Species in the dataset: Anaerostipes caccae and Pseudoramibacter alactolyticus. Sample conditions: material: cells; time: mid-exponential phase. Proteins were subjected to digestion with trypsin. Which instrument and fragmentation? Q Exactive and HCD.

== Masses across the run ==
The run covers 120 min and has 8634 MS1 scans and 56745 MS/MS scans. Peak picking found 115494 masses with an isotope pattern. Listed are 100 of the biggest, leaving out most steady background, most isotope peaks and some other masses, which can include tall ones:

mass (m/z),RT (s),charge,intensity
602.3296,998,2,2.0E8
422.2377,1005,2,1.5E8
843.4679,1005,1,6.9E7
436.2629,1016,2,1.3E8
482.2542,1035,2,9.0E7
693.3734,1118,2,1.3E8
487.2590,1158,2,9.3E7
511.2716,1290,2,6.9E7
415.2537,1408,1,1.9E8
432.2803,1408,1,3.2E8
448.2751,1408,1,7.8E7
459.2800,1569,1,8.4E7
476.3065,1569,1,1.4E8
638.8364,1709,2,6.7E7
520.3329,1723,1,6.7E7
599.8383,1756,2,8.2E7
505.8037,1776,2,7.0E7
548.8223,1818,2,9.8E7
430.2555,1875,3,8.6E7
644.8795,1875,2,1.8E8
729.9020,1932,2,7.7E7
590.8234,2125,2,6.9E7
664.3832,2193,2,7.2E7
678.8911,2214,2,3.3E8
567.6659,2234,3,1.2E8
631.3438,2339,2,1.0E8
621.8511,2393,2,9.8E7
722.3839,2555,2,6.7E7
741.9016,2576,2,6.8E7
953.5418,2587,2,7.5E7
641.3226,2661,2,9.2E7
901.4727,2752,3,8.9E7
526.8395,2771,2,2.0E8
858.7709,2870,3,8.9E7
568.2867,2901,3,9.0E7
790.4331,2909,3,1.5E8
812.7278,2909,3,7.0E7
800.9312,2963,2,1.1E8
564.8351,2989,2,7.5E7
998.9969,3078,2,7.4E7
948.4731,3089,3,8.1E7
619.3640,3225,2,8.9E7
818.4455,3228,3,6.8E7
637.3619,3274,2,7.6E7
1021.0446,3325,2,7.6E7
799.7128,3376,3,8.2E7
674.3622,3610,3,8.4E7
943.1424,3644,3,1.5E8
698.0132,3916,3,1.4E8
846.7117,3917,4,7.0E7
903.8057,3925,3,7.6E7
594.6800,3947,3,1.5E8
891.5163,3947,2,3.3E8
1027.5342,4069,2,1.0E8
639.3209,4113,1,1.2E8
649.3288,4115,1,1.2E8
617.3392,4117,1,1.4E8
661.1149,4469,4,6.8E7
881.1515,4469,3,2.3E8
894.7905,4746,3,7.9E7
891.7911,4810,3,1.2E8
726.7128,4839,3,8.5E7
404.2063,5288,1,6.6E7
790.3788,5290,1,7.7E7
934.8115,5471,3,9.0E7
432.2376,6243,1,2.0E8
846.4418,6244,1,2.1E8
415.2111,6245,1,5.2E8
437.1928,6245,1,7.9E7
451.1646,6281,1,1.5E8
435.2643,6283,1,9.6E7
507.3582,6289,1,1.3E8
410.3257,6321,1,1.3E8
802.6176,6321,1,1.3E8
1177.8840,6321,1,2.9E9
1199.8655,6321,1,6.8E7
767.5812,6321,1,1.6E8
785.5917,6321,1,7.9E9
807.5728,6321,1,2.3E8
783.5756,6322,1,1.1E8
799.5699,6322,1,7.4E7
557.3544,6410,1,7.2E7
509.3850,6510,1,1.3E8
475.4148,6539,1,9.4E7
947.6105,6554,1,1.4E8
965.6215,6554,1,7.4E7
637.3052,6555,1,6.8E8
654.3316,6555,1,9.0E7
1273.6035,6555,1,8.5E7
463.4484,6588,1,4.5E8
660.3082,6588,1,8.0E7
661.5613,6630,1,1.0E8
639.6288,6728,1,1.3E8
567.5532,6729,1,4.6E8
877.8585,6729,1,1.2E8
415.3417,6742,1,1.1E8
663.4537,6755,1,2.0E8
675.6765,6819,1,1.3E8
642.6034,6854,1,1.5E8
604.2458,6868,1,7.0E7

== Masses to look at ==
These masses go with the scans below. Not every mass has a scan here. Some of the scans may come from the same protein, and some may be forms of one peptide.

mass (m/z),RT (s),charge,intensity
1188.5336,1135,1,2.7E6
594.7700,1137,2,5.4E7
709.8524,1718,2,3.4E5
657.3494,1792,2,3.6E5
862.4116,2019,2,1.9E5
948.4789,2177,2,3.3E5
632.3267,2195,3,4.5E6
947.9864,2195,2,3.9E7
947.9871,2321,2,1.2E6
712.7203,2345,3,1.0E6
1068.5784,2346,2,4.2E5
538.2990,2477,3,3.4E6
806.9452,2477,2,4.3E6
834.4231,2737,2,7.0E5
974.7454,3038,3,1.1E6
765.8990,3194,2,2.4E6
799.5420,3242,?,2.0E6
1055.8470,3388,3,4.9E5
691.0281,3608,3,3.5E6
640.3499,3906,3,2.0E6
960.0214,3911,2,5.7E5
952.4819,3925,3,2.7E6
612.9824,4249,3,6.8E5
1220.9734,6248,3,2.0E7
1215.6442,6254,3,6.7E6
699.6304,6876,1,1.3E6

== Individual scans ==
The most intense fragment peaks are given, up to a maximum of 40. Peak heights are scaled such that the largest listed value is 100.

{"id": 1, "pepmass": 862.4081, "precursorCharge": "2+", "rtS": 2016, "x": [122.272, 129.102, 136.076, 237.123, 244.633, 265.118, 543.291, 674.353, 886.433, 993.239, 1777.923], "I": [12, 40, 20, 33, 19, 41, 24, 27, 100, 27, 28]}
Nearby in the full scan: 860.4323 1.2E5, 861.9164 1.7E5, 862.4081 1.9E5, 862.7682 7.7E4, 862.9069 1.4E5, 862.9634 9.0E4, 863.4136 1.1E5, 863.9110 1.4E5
Explained peaks:
m/z 674.353: y(6)+
m/z 886.433: y(8)+ +PD
m/z 265.118: b(2)+ +TY
m/z 237.123: a(2)+
m/z 136.076: imm(Y)
Call: TYLMNVDPDGTNINR via the M+1 peak [weak] or TYLMN(+0.98)VDPDGTNINR [very weak]
The extra dalton could be deamidation or an isotope peak.
Protein: Phosphoglucosamine mutase (glmM, E6MFD9), if the peptide is right

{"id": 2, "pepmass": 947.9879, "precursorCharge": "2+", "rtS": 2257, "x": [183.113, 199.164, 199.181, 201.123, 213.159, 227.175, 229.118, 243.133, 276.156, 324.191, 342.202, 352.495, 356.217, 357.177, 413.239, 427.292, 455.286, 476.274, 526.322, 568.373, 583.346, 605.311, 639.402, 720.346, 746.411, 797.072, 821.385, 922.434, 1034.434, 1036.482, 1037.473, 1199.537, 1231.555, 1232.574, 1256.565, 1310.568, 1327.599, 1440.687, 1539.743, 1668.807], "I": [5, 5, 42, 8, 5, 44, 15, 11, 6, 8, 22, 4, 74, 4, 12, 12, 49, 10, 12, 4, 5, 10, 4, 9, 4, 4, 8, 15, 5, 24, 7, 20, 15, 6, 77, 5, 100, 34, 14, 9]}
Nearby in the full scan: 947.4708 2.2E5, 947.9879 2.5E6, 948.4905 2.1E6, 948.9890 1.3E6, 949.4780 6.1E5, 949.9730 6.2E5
Explained peaks:
m/z 276.156: y(2)+ +EK
m/z 476.274: y(4)+ +TV
m/z 605.311: y(5)+ +E
m/z 720.346: y(6)+ +D
m/z 821.385: y(7)+ +T
m/z 922.434: y(8)+ +T
m/z 1036.482: y(9)+ +N
m/z 1199.537: y(10)+ +Y
m/z 1256.565: y(11)+ +G
m/z 1327.599: y(12)+ +A
m/z 1440.687: y(13)+ +I
m/z 1539.743: y(14)+ +V
m/z 1668.807: y(15)+ +E
m/z 227.175: b(2)+ +LI
m/z 356.217: b(3)+ +E
m/z 455.286: b(4)+ +V
m/z 568.373: b(5)+ +I
m/z 639.402: b(6)+ +A
m/z 1310.568: y(12)-NH3+
m/z 199.181: a(2)+
m/z 427.292: a(4)+
m/z 183.113: internal TV-H2O
m/z 201.123: internal TV
m/z 213.159: internal VI
m/z 229.118: internal EV
m/z 243.133: internal IE
m/z 324.191: internal IEV-H2O
m/z 342.202: internal IEV
m/z 413.239: internal EVIA
Call: LIEVIAGYNTTDETVEK [very strong]
Protein: 3-hydroxybutyryl-CoA dehydrogenase (HMP0721_1665, E6MHW0)

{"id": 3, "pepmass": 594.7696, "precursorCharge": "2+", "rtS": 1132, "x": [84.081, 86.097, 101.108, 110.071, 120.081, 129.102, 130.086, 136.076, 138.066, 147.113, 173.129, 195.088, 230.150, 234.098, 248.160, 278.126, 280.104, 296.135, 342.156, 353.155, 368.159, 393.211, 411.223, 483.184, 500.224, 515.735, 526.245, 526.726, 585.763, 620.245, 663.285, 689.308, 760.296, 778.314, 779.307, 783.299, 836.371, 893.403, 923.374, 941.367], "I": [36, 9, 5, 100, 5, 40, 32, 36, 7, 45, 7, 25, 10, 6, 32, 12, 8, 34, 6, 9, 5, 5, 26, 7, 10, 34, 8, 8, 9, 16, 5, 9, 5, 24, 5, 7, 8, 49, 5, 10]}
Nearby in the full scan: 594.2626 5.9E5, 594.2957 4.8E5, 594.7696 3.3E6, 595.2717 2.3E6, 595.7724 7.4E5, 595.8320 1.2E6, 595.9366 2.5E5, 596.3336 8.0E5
Explained peaks:
m/z 147.113: y(1)+ +K
m/z 248.160: y(2)+ +T
m/z 411.223: y(3)+ +Y
m/z 526.245: y(4)+ +D
m/z 689.308: y(5)+ +Y
m/z 893.403: y(7)+ +GF
m/z 515.735: y(8)++ +H
m/z 296.135: b(3)+ +TGH
m/z 353.155: b(4)+ +G
m/z 500.224: b(5)+ +F
m/z 663.285: b(6)+ +Y
m/z 778.314: b(7)+ +D
m/z 129.102: y(1)-H2O+
m/z 130.086: y(1)-NH3+
m/z 230.150: y(2)-H2O+
m/z 393.211: y(3)-H2O+
m/z 278.126: b(3)-H2O+
m/z 760.296: b(7)-H2O+
m/z 923.374: b(8)-H2O+
m/z 585.763: p-H2O++
m/z 195.088: internal GH
m/z 342.156: internal HGF
m/z 368.159: internal GFY
m/z 483.184: internal GFYD
m/z 84.081: imm(K-NH3)
m/z 101.108: imm(K)
m/z 110.071: imm(H)
m/z 120.081: imm(F)
m/z 136.076: imm(Y)
Call: TGHGFYDYTK [very strong]
Protein: 3-hydroxybutyryl-CoA dehydrogenase (HMP0721_1665, E6MHW0)

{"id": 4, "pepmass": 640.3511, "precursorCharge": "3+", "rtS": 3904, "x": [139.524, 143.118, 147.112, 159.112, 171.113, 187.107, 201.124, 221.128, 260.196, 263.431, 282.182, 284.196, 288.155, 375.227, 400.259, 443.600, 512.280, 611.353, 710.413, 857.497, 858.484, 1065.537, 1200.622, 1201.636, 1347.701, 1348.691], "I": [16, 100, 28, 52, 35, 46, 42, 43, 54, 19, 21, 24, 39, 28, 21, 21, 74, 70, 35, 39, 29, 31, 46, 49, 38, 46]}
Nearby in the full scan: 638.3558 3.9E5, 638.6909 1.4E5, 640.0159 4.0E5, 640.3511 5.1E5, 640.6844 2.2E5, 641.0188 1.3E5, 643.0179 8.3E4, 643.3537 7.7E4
Explained peaks:
m/z 147.112: y(1)+ +K
m/z 260.196: y(2)+ +I
m/z 375.227: y(3)+ +D
m/z 512.280: y(4)+ +H
m/z 611.353: y(5)+ +V
m/z 710.413: y(6)+ +V
m/z 857.497: y(7)+ +F
m/z 1200.622: y(10)+ +DDL
m/z 1347.701: y(11)+ +F
m/z 171.113: b(2)+ +GI
m/z 284.196: b(3)+ +I
m/z 143.118: a(2)+
m/z 159.112: internal SV-CO
m/z 187.107: internal SV
m/z 201.124: internal IS
m/z 288.155: internal SVT
m/z 1201.636: y(10)+ isotope
Call: GIISVTFDDLFVVHDIK via the M+1 peak [very strong]
Protein: Putative septation protein SpoVG (spoVG, E6MGN1)

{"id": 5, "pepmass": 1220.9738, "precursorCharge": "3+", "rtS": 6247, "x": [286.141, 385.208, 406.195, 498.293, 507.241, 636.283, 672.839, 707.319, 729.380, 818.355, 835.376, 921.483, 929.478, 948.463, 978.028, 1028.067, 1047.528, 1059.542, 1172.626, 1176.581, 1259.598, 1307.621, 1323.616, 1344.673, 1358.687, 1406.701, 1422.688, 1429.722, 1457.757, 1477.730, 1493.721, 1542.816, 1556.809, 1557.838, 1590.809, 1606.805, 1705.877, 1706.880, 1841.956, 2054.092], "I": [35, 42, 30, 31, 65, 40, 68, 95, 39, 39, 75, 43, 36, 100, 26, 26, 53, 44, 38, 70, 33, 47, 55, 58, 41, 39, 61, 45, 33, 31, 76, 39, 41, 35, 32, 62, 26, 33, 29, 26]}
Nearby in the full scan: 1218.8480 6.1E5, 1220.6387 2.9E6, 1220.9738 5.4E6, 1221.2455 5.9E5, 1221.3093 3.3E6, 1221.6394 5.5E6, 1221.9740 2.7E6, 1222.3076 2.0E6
Explained peaks:
m/z 406.195: y(4)+
m/z 507.241: y(5)+ +T
m/z 636.283: y(6)+ +E
m/z 707.319: y(7)+ +A
m/z 835.376: y(8)+ +Q
m/z 948.463: y(9)+ +L
m/z 1047.528: y(10)+ +V
m/z 1176.581: y(11)+ +E
m/z 1323.616: y(12)+ +M(+15.99)
m/z 1422.688: y(13)+ +V
m/z 1493.721: y(14)+ +A
m/z 1606.805: y(15)+ +L
m/z 1705.877: y(16)+ +V
m/z 1059.542: b(11)+
m/z 1172.626: b(12)+ +L
m/z 1344.673: b(14)+ +GD
m/z 672.839: b(14)++
m/z 1457.757: b(15)+ +L
m/z 729.380: b(15)++
m/z 1556.809: b(16)+ +V
m/z 1841.956: b(19)+ +GLD
m/z 921.483: b(19)++
m/z 978.028: b(20)++ +I
m/z 2054.092: b(21)+ +V
m/z 818.355: y(8)-NH3+
m/z 1358.687: y(13)-CH4SO+
m/z 1429.722: y(14)-CH4SO+
m/z 286.141: internal LGD
m/z 385.208: internal GDLV
m/z 1706.880: y(16)+ isotope
Call: LGANHPMGPLALGDLVGLDIVLAVM(+15.99)EVLQAETGSDK via the M+1 peak [very strong]
Protein: 3-hydroxybutyryl-CoA dehydrogenase (HMP0721_1665, E6MHW0)

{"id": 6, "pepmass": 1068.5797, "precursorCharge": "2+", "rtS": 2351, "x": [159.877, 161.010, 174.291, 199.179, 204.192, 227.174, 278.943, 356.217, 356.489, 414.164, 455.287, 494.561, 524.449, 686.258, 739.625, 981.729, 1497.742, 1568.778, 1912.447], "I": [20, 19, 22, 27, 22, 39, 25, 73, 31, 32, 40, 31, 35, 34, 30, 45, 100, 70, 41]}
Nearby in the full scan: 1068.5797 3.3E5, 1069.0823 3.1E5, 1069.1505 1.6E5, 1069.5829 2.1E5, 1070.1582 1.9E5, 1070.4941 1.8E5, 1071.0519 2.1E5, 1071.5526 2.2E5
Compared with scan 2, this peptide measures about 241.18 Da heavier. Shared peaks include scan 2's b(2)+, b(3)+ and b(4)+. Shifted by that mass: scan 2's y(11)+ to 1497.742 (y(13)+ here), y(12)+ to 1568.778 (y(14)+ here).
Explained peaks:
m/z 1497.742: y(13)+
m/z 1568.778: y(14)+ +A
m/z 227.174: b(2)+ +LI
m/z 356.217: b(3)+ +E
m/z 455.287: b(4)+ +V
m/z 199.179: a(2)+
Call: LIEVIAGYNTTDETVEKIK [strong]
Protein: 3-hydroxybutyryl-CoA dehydrogenase (HMP0721_1665, E6MHW0)

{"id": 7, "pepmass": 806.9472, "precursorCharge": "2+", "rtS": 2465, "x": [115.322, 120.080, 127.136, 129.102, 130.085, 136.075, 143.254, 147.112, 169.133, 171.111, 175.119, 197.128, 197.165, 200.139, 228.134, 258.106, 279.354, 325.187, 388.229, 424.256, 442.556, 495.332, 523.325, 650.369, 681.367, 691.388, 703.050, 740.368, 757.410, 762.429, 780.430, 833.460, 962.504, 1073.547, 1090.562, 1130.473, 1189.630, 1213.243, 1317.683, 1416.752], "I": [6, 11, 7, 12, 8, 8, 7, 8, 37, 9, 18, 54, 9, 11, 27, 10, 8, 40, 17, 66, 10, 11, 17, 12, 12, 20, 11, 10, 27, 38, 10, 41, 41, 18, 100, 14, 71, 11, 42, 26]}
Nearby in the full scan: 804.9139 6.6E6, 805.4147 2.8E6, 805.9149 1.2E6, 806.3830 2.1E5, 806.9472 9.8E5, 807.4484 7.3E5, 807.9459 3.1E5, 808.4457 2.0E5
Explained peaks:
m/z 175.119: y(1)+ +R
m/z 388.229: y(3)+ +VN
m/z 691.388: y(6)+ +GFV
m/z 762.429: y(7)+ +A
m/z 833.460: y(8)+ +A
m/z 962.504: y(9)+ +E
m/z 1090.562: y(10)+ +Q
m/z 1189.630: y(11)+ +V
m/z 1317.683: y(12)+ +Q
m/z 1416.752: y(13)+ +V
m/z 757.410: y(14)++ +P
m/z 197.128: b(2)+ +VP
m/z 424.256: b(4)+ +VQ
m/z 523.325: b(5)+ +V
m/z 780.430: b(7)+ +QE
m/z 1073.547: y(10)-NH3+
m/z 169.133: a(2)+
m/z 495.332: a(5)+
m/z 200.139: internal VQ-CO
m/z 228.134: internal VQ
m/z 258.106: internal QE
m/z 325.187: internal PVQ
m/z 120.080: imm(F)
Call: VPVQVQEAAGFVVNR [very strong]
Protein: 3-hydroxybutyryl-CoA dehydrogenase (HMP0721_1665, E6MHW0)

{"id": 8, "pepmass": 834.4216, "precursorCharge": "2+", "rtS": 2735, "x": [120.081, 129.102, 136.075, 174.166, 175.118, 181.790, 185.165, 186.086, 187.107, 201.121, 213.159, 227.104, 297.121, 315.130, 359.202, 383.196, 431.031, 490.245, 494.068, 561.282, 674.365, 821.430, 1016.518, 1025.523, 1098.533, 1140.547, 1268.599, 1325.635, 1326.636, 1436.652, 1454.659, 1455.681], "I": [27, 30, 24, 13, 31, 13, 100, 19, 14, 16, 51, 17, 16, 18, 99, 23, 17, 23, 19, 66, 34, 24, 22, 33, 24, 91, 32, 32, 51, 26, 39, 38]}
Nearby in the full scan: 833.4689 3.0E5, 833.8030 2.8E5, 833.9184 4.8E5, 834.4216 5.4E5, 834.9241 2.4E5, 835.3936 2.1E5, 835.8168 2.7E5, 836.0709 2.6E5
Explained peaks:
m/z 175.118: y(1)+ +R
m/z 359.202: y(3)+ +PS
m/z 490.245: y(4)+ +M
m/z 561.282: y(5)+ +A
m/z 674.365: y(6)+ +I
m/z 821.430: y(7)+ +F
m/z 1025.523: y(9)+ +GF
m/z 1140.547: y(10)+ +N(+0.98)
m/z 1268.599: y(11)+ +Q
m/z 1325.635: y(12)+ +G
m/z 1454.659: y(13)+ +E
m/z 213.159: b(2)+ +VI
m/z 1436.652: y(13)-H2O+
m/z 185.165: a(2)+
m/z 186.086: internal GQ
m/z 297.121: internal EGQ-H2O
m/z 315.130: internal EGQ
m/z 120.081: imm(F)
m/z 1326.636: y(12)+ isotope
Call: VIEGQN(+0.98)GFFIAMPSR via the M+1 peak [strong]
Protein: Putative septation protein SpoVG (spoVG, E6MGN1)

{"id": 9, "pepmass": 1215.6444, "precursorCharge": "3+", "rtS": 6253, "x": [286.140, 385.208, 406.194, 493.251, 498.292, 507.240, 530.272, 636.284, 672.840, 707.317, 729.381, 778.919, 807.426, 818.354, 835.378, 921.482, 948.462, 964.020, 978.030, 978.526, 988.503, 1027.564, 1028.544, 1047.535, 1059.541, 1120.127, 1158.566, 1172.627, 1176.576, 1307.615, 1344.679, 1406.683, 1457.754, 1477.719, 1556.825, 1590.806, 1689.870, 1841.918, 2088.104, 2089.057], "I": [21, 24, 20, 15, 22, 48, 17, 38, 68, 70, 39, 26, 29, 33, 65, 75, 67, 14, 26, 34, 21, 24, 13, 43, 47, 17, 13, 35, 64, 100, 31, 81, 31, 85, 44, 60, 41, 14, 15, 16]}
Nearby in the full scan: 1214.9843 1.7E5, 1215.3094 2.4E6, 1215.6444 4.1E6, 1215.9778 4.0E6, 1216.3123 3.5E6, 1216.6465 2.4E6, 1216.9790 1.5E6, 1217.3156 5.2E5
Explained peaks:
m/z 406.194: y(4)+
m/z 507.240: y(5)+ +T
m/z 636.284: y(6)+ +E
m/z 707.317: y(7)+ +A
m/z 835.378: y(8)+ +Q
m/z 948.462: y(9)+ +L
m/z 1047.535: y(10)+ +V
m/z 1176.576: y(11)+ +E
m/z 1307.615: y(12)+ +M
m/z 1406.683: y(13)+ +V
m/z 1477.719: y(14)+ +A
m/z 1590.806: y(15)+ +L
m/z 1689.870: y(16)+ +V
m/z 2088.104: y(20)+
m/z 493.251: b(5)+
m/z 988.503: b(10)+
m/z 1059.541: b(11)+ +A
m/z 530.272: b(11)++
m/z 1172.627: b(12)+ +L
m/z 1344.679: b(14)+ +GD
m/z 672.840: b(14)++
m/z 1457.754: b(15)+ +L
m/z 729.381: b(15)++
m/z 1556.825: b(16)+ +V
m/z 778.919: b(16)++
m/z 807.426: b(17)++ +G
m/z 921.482: b(19)++ +LD
m/z 978.030: b(20)++ +I
m/z 1027.564: b(21)++ +V
m/z 818.354: y(8)-NH3+
m/z 1158.566: y(11)-H2O+
m/z 286.140: internal LGD
m/z 385.208: internal GDLV
m/z 978.526: b(20)++ isotope
Call: LGANHPMGPLALGDLVGLDIVLAVMEVLQAETGSDK via the M+1 peak [very strong]
Protein: 3-hydroxybutyryl-CoA dehydrogenase (HMP0721_1665, E6MHW0)

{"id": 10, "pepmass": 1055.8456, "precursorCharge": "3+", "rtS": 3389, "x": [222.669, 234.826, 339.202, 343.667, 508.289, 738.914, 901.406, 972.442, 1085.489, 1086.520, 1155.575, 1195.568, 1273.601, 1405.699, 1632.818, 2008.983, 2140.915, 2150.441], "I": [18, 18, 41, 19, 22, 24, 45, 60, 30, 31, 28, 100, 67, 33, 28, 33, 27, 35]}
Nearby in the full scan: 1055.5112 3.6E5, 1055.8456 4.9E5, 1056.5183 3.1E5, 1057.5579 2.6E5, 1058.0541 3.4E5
Explained peaks:
m/z 508.289: y(4)+
m/z 901.406: y(7)+ +YDD
m/z 972.442: y(8)+ +A
m/z 1273.601: y(11)+ +STL
m/z 1195.568: b(11)+
m/z 1405.699: b(13)+ +PL
m/z 339.202: internal PLQ
Call: HVGIQEDTSLDPLQMQVSTLAYDDYIGR via the M+1 peak [weak]
Protein: Large ribosomal subunit assembly factor BipA (typA, E6MHI5), if the peptide is right

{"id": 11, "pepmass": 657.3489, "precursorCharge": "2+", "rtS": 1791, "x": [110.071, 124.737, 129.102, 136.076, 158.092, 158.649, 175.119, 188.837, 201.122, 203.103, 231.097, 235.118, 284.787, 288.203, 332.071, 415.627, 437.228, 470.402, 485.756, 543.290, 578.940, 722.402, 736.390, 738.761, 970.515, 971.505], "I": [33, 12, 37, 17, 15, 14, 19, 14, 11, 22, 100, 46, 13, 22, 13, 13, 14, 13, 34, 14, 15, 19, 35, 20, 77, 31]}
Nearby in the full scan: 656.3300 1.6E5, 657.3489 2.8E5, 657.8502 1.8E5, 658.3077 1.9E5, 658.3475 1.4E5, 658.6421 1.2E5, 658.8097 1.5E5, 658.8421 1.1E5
Explained peaks:
m/z 175.119: y(1)+ +R
m/z 288.203: y(2)+ +I
m/z 736.390: y(6)+
m/z 437.228: y(7)++ +H
m/z 970.515: y(8)+ +P
m/z 485.756: y(8)++
m/z 231.097: b(2)+ +TE
m/z 158.092: y(1)-NH3+
m/z 203.103: a(2)+
m/z 235.118: internal PH
m/z 110.071: imm(H)
Call: TEIPHATFEIR [very strong]
Protein: Uncharacterized protein (HMP0721_2477, E6MKE1)

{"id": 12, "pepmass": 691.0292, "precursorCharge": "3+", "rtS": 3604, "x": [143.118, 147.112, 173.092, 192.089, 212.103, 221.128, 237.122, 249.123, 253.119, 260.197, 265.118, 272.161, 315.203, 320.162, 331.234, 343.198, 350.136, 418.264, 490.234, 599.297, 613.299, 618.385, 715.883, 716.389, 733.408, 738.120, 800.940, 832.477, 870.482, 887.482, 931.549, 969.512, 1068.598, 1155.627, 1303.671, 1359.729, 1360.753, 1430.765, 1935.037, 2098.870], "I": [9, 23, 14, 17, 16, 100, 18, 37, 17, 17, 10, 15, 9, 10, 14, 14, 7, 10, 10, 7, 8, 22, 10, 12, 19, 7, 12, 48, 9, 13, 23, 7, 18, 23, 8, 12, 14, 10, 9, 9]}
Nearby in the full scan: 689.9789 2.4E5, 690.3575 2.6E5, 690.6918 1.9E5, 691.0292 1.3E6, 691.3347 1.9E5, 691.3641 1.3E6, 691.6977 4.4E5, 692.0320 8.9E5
Explained peaks: no ion series assigned
Call: unassigned

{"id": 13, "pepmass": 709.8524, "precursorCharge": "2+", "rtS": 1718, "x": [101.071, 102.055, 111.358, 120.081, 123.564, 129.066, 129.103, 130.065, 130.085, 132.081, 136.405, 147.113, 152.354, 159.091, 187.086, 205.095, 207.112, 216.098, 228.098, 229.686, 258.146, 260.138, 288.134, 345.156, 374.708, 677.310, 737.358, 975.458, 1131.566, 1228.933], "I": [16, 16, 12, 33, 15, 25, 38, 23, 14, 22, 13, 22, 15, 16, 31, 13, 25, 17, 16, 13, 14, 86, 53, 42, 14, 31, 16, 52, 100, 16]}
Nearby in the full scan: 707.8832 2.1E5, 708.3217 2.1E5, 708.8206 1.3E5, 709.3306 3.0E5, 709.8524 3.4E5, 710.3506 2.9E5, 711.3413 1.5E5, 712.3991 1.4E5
Explained peaks:
m/z 147.113: y(1)+ +K
m/z 677.310: y(6)+
m/z 1131.566: y(11)+
m/z 288.134: b(2)+ +TW
m/z 345.156: b(3)+ +G
m/z 129.103: y(1)-H2O+
m/z 130.085: y(1)-NH3+
m/z 258.146: y(2)-NH3+
m/z 260.138: a(2)+
m/z 101.071: imm(Q)
m/z 102.055: imm(E)
m/z 159.091: imm(W)
Call: TWGVGQISDEAQK [strong]
Protein: Methionine aminopeptidase (map, E6MHK4)

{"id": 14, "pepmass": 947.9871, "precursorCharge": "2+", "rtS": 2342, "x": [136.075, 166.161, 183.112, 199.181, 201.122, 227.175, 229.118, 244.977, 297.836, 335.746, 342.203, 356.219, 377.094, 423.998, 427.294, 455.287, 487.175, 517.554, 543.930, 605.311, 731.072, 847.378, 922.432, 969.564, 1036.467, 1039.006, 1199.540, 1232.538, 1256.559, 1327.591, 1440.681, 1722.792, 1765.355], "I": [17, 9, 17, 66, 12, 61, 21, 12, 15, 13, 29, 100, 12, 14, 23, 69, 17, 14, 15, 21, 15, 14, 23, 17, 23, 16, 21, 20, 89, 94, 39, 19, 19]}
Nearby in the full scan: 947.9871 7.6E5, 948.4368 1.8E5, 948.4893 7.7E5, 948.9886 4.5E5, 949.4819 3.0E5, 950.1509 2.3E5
The same precursor as scan 2. The peaks in common include scan 2's b(4)+, y(5)+, y(8)+, y(9)+, y(10)+, y(11)+, y(12)+ and y(13)+.
Explained peaks:
m/z 605.311: y(5)+
m/z 922.432: y(8)+ +TTD
m/z 1036.467: y(9)+ +N
m/z 1199.540: y(10)+ +Y
m/z 1256.559: y(11)+ +G
m/z 1327.591: y(12)+ +A
m/z 1440.681: y(13)+ +I
m/z 227.175: b(2)+ +LI
m/z 356.219: b(3)+ +E
m/z 455.287: b(4)+ +V
m/z 199.181: a(2)+
m/z 183.112: internal TV-H2O
m/z 201.122: internal TV
m/z 229.118: internal EV
m/z 342.203: internal IEV
m/z 136.075: imm(Y)
Call: LIEVIAGYNTTDETVEK [very strong]
Protein: 3-hydroxybutyryl-CoA dehydrogenase (HMP0721_1665, E6MHW0)

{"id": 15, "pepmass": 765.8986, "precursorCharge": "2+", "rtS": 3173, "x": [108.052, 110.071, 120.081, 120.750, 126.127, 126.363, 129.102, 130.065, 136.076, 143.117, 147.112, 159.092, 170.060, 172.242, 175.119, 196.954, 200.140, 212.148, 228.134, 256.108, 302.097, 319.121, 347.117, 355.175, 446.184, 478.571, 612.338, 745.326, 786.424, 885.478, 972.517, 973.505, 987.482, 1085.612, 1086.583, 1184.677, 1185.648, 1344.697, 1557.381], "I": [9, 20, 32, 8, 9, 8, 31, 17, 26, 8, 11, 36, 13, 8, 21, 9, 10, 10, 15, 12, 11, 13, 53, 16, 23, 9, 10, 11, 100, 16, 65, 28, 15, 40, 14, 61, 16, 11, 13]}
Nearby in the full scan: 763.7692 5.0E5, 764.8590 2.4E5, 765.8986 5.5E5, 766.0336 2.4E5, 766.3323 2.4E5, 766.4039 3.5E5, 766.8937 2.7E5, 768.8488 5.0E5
Explained peaks:
m/z 175.119: y(1)+ +R
m/z 786.424: y(7)+
m/z 972.517: y(9)+ +SV
m/z 1085.612: y(10)+ +I
m/z 1184.677: y(11)+ +V
m/z 1344.697: y(12)+ +C(+57.02)
m/z 347.117: b(2)+ +WC(+57.02)
m/z 446.184: b(3)+ +V
m/z 319.121: a(2)+
m/z 159.092: imm(W)
Call: WC(+57.02)VISVPTVGWAR [very strong]
Protein: Thermophilic metalloprotease (M29) (HMP0721_0460, E6MEM7)

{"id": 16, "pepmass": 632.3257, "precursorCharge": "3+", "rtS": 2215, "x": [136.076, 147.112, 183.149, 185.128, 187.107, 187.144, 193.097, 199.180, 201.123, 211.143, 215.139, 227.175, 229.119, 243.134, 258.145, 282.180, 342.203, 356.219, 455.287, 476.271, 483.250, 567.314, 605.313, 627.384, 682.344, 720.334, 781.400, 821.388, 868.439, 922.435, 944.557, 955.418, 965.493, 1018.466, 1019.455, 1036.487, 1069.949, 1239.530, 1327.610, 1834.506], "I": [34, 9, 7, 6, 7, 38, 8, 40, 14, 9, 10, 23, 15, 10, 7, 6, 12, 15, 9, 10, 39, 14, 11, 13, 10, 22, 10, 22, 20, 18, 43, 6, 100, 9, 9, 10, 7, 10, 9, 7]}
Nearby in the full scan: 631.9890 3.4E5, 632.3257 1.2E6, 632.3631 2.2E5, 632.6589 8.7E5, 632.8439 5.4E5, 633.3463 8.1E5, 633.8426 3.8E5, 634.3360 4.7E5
The same neutral mass as scan 14, in a different charge state, but 2 min earlier. The peaks in common include scan 14's b(2)+, b(3)+, b(4)+, y(5)+, y(8)+, y(9)+ and y(12)+.
Explained peaks:
m/z 147.112: y(1)+ +K
m/z 476.271: y(4)+ +TVE
m/z 605.313: y(5)+ +E
m/z 720.334: y(6)+ +D
m/z 821.388: y(7)+ +T
m/z 922.435: y(8)+ +T
m/z 1036.487: y(9)+ +N
m/z 1327.610: y(12)+ +AGY
m/z 227.175: b(2)+ +LI
m/z 356.219: b(3)+ +E
m/z 455.287: b(4)+ +V
m/z 258.145: y(2)-H2O+
m/z 1018.466: y(9)-H2O+
m/z 1019.455: y(9)-NH3+
m/z 1239.530: y(11)-NH3+
m/z 199.180: a(2)+
m/z 342.203: internal IEV
m/z 136.076: imm(Y)
Call: LIEVIAGYNTTDETVEK [very strong]
Protein: 3-hydroxybutyryl-CoA dehydrogenase (HMP0721_1665, E6MHW0)
Further peaks fit a co-eluting peptide: VSIPSVDGLYSK (2+, m/z 632.84): b(2)+ 187.107, y(5)+ 567.314, y(6)+ 682.344, y(8)+ 868.439, y(9)+ 965.493

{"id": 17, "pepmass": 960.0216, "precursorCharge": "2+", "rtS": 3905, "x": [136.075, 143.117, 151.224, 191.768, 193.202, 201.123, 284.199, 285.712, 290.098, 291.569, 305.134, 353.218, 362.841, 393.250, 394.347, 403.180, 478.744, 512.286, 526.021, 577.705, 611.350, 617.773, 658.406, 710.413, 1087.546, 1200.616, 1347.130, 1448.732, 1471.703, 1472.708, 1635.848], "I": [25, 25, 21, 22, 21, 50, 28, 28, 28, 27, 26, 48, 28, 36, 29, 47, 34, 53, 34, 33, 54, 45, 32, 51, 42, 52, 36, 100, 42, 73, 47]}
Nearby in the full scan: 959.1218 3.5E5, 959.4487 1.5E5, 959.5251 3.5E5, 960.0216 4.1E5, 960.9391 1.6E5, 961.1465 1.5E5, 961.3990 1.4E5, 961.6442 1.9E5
Explained peaks:
m/z 512.286: y(4)+
m/z 611.350: y(5)+ +V
m/z 710.413: y(6)+ +V
m/z 1200.616: y(10)+
m/z 1448.732: y(12)+ +TF
m/z 284.199: b(3)+ +GII
m/z 353.218: b(4)-H2O+
m/z 143.117: a(2)+
Call: GIISVTFDDLFVVHDIK via the M+1 peak [strong]
Protein: Putative septation protein SpoVG (spoVG, E6MGN1)

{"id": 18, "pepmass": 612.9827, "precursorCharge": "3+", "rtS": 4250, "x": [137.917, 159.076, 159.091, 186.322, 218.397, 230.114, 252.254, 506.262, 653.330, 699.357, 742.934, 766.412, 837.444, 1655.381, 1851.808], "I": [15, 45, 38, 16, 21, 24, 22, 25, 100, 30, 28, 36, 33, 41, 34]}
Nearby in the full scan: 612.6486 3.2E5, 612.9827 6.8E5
Explained peaks:
m/z 506.262: y(4)+
m/z 653.330: y(5)+ +F
m/z 766.412: y(6)+ +I
m/z 837.444: y(7)+ +A
m/z 159.076: b(2)+ +SA
m/z 230.114: b(3)+ +A
m/z 699.357: b(7)+
m/z 159.091: imm(W)
Call: SAAVEQLWNAIFETTR via the M+1 peak [strong]
Protein: Thermophilic metalloprotease (M29) (HMP0721_0460, E6MEM7)

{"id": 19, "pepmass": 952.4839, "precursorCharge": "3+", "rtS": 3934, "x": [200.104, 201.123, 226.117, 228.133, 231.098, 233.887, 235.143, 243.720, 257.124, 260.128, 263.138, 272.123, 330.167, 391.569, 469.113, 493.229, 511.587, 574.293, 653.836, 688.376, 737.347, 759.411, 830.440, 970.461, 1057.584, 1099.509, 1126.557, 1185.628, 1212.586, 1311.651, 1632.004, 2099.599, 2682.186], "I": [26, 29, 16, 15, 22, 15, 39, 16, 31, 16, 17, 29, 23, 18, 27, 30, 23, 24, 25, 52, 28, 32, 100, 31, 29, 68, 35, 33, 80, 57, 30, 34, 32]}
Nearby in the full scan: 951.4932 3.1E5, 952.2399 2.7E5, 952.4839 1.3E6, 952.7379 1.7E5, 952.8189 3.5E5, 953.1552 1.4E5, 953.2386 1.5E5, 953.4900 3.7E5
Explained peaks:
m/z 688.376: y(7)+
m/z 759.411: y(8)+ +A
m/z 830.440: y(9)+ +A
m/z 1057.584: y(11)+ +QV
m/z 1185.628: y(12)+ +Q
m/z 272.123: internal AEA
Call: VSDKAEAQADADVQAAVQQVAAALGNTGR via the M+1 peak [weak]
Protein: Phosphoglucosamine mutase (glmM, E6MFD9), if the peptide is right

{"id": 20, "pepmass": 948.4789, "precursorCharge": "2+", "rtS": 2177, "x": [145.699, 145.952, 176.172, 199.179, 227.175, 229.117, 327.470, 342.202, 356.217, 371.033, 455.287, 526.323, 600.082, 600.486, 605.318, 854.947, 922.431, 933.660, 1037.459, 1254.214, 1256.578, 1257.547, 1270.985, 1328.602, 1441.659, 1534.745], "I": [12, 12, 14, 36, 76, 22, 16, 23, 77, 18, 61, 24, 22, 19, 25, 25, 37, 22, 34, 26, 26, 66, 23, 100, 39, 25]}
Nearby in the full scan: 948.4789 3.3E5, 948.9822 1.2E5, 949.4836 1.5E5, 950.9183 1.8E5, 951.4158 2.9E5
Relative to scan 2, this peptide measures about 0.98 Da heavier. Recurring here: that scan's b(2)+, b(3)+, b(4)+, y(5)+ and y(8)+. Moved by the same mass: that scan's y(9)+ to 1037.459, y(11)+ to 1257.547, y(12)+ to 1328.602, y(13)+ to 1441.659.
Explained peaks:
m/z 605.318: y(5)+
m/z 922.431: y(8)+ +TTD
m/z 1037.459: y(9)+ +N(+0.98)
m/z 1257.547: y(11)+ +GY
m/z 1328.602: y(12)+ +A
m/z 1441.659: y(13)+ +I
m/z 227.175: b(2)+ +LI
m/z 356.217: b(3)+ +E
m/z 455.287: b(4)+ +V
m/z 199.179: a(2)+
m/z 229.117: internal EV
m/z 342.202: internal IEV
Call: LIEVIAGYN(+0.98)TTDETVEK [very strong]
Protein: 3-hydroxybutyryl-CoA dehydrogenase (HMP0721_1665, E6MHW0)

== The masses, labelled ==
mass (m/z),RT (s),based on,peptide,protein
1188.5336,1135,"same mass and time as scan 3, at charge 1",TGHGFYDYTK,3-hydroxybutyryl-CoA dehydrogenase (E6MHW0)
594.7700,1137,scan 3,TGHGFYDYTK,3-hydroxybutyryl-CoA dehydrogenase (E6MHW0)
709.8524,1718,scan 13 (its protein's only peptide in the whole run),TWGVGQISDEAQK,map (rests on one peptide)
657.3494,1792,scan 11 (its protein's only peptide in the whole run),TEIPHATFEIR,Uncharacterized protein (E6MKE1) (rests on one peptide)
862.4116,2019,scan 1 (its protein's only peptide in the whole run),TYLMNVDPDGTNINR via the M+1 peak (uncertain),"glmM, if the peptide is right (rests on one peptide)"
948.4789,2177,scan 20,LIEVIAGYN(+0.98)TTDETVEK,3-hydroxybutyryl-CoA dehydrogenase (E6MHW0)
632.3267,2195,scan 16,LIEVIAGYNTTDETVEK,3-hydroxybutyryl-CoA dehydrogenase (E6MHW0)
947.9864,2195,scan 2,LIEVIAGYNTTDETVEK,3-hydroxybutyryl-CoA dehydrogenase (E6MHW0)
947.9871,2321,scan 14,LIEVIAGYNTTDETVEK,3-hydroxybutyryl-CoA dehydrogenase (E6MHW0)
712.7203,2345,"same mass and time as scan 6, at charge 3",LIEVIAGYNTTDETVEKIK,3-hydroxybutyryl-CoA dehydrogenase (E6MHW0)
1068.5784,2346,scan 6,LIEVIAGYNTTDETVEKIK,3-hydroxybutyryl-CoA dehydrogenase (E6MHW0)
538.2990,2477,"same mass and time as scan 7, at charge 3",VPVQVQEAAGFVVNR,3-hydroxybutyryl-CoA dehydrogenase (E6MHW0)
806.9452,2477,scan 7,VPVQVQEAAGFVVNR,3-hydroxybutyryl-CoA dehydrogenase (E6MHW0)
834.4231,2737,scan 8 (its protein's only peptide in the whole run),VIEGQN(+0.98)GFFIAMPSR via the M+1 peak,spoVG (rests on one peptide)
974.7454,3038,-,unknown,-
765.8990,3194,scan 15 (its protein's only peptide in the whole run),WC(+57.02)VISVPTVGWAR,Thermophilic metalloprotease (M29) (E6MEM7) (rests on one peptide)
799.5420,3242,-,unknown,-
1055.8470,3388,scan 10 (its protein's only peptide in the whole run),HVGIQEDTSLDPLQMQVSTLAYDDYIGR via the M+1 peak (uncertain),"typA, if the peptide is right (rests on one peptide)"
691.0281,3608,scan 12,unknown,-
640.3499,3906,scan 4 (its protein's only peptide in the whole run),GIISVTFDDLFVVHDIK via the M+1 peak,spoVG (rests on one peptide)
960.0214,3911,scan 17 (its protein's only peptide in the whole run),GIISVTFDDLFVVHDIK via the M+1 peak,spoVG (rests on one peptide)
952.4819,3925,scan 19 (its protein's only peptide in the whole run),VSDKAEAQADADVQAAVQQVAAALGNTGR via the M+1 peak (uncertain),"glmM, if the peptide is right (rests on one peptide)"
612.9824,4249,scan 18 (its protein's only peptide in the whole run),SAAVEQLWNAIFETTR via the M+1 peak,Thermophilic metalloprotease (M29) (E6MEM7) (rests on one peptide)
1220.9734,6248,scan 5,LGANHPMGPLALGDLVGLDIVLAVM(+15.99)EVLQAETGSDK via the M+1 peak,3-hydroxybutyryl-CoA dehydrogenase (E6MHW0)
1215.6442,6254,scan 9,LGANHPMGPLALGDLVGLDIVLAVMEVLQAETGSDK via the M+1 peak,3-hydroxybutyryl-CoA dehydrogenase (E6MHW0)
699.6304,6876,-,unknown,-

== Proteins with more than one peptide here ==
- Scans 2, 3, 5, 6, 7, 9, 14, 16 and 20: 5 peptides of 3-hydroxybutyryl-CoA dehydrogenase (HMP0721_1665, E6MHW0). These scans cover residues 147-165, 174-188, 217-252 and 272-281 of its 281 residues.
- Scans 4, 8 and 17: 2 peptides of Putative septation protein SpoVG (spoVG, E6MGN1). These scans cover residues 19-50 of its 110 residues.
- Scans 15 and 18: 2 peptides of Thermophilic metalloprotease (M29) (HMP0721_0460, E6MEM7). These scans cover residues 143-155 and 164-179 of its 414 residues.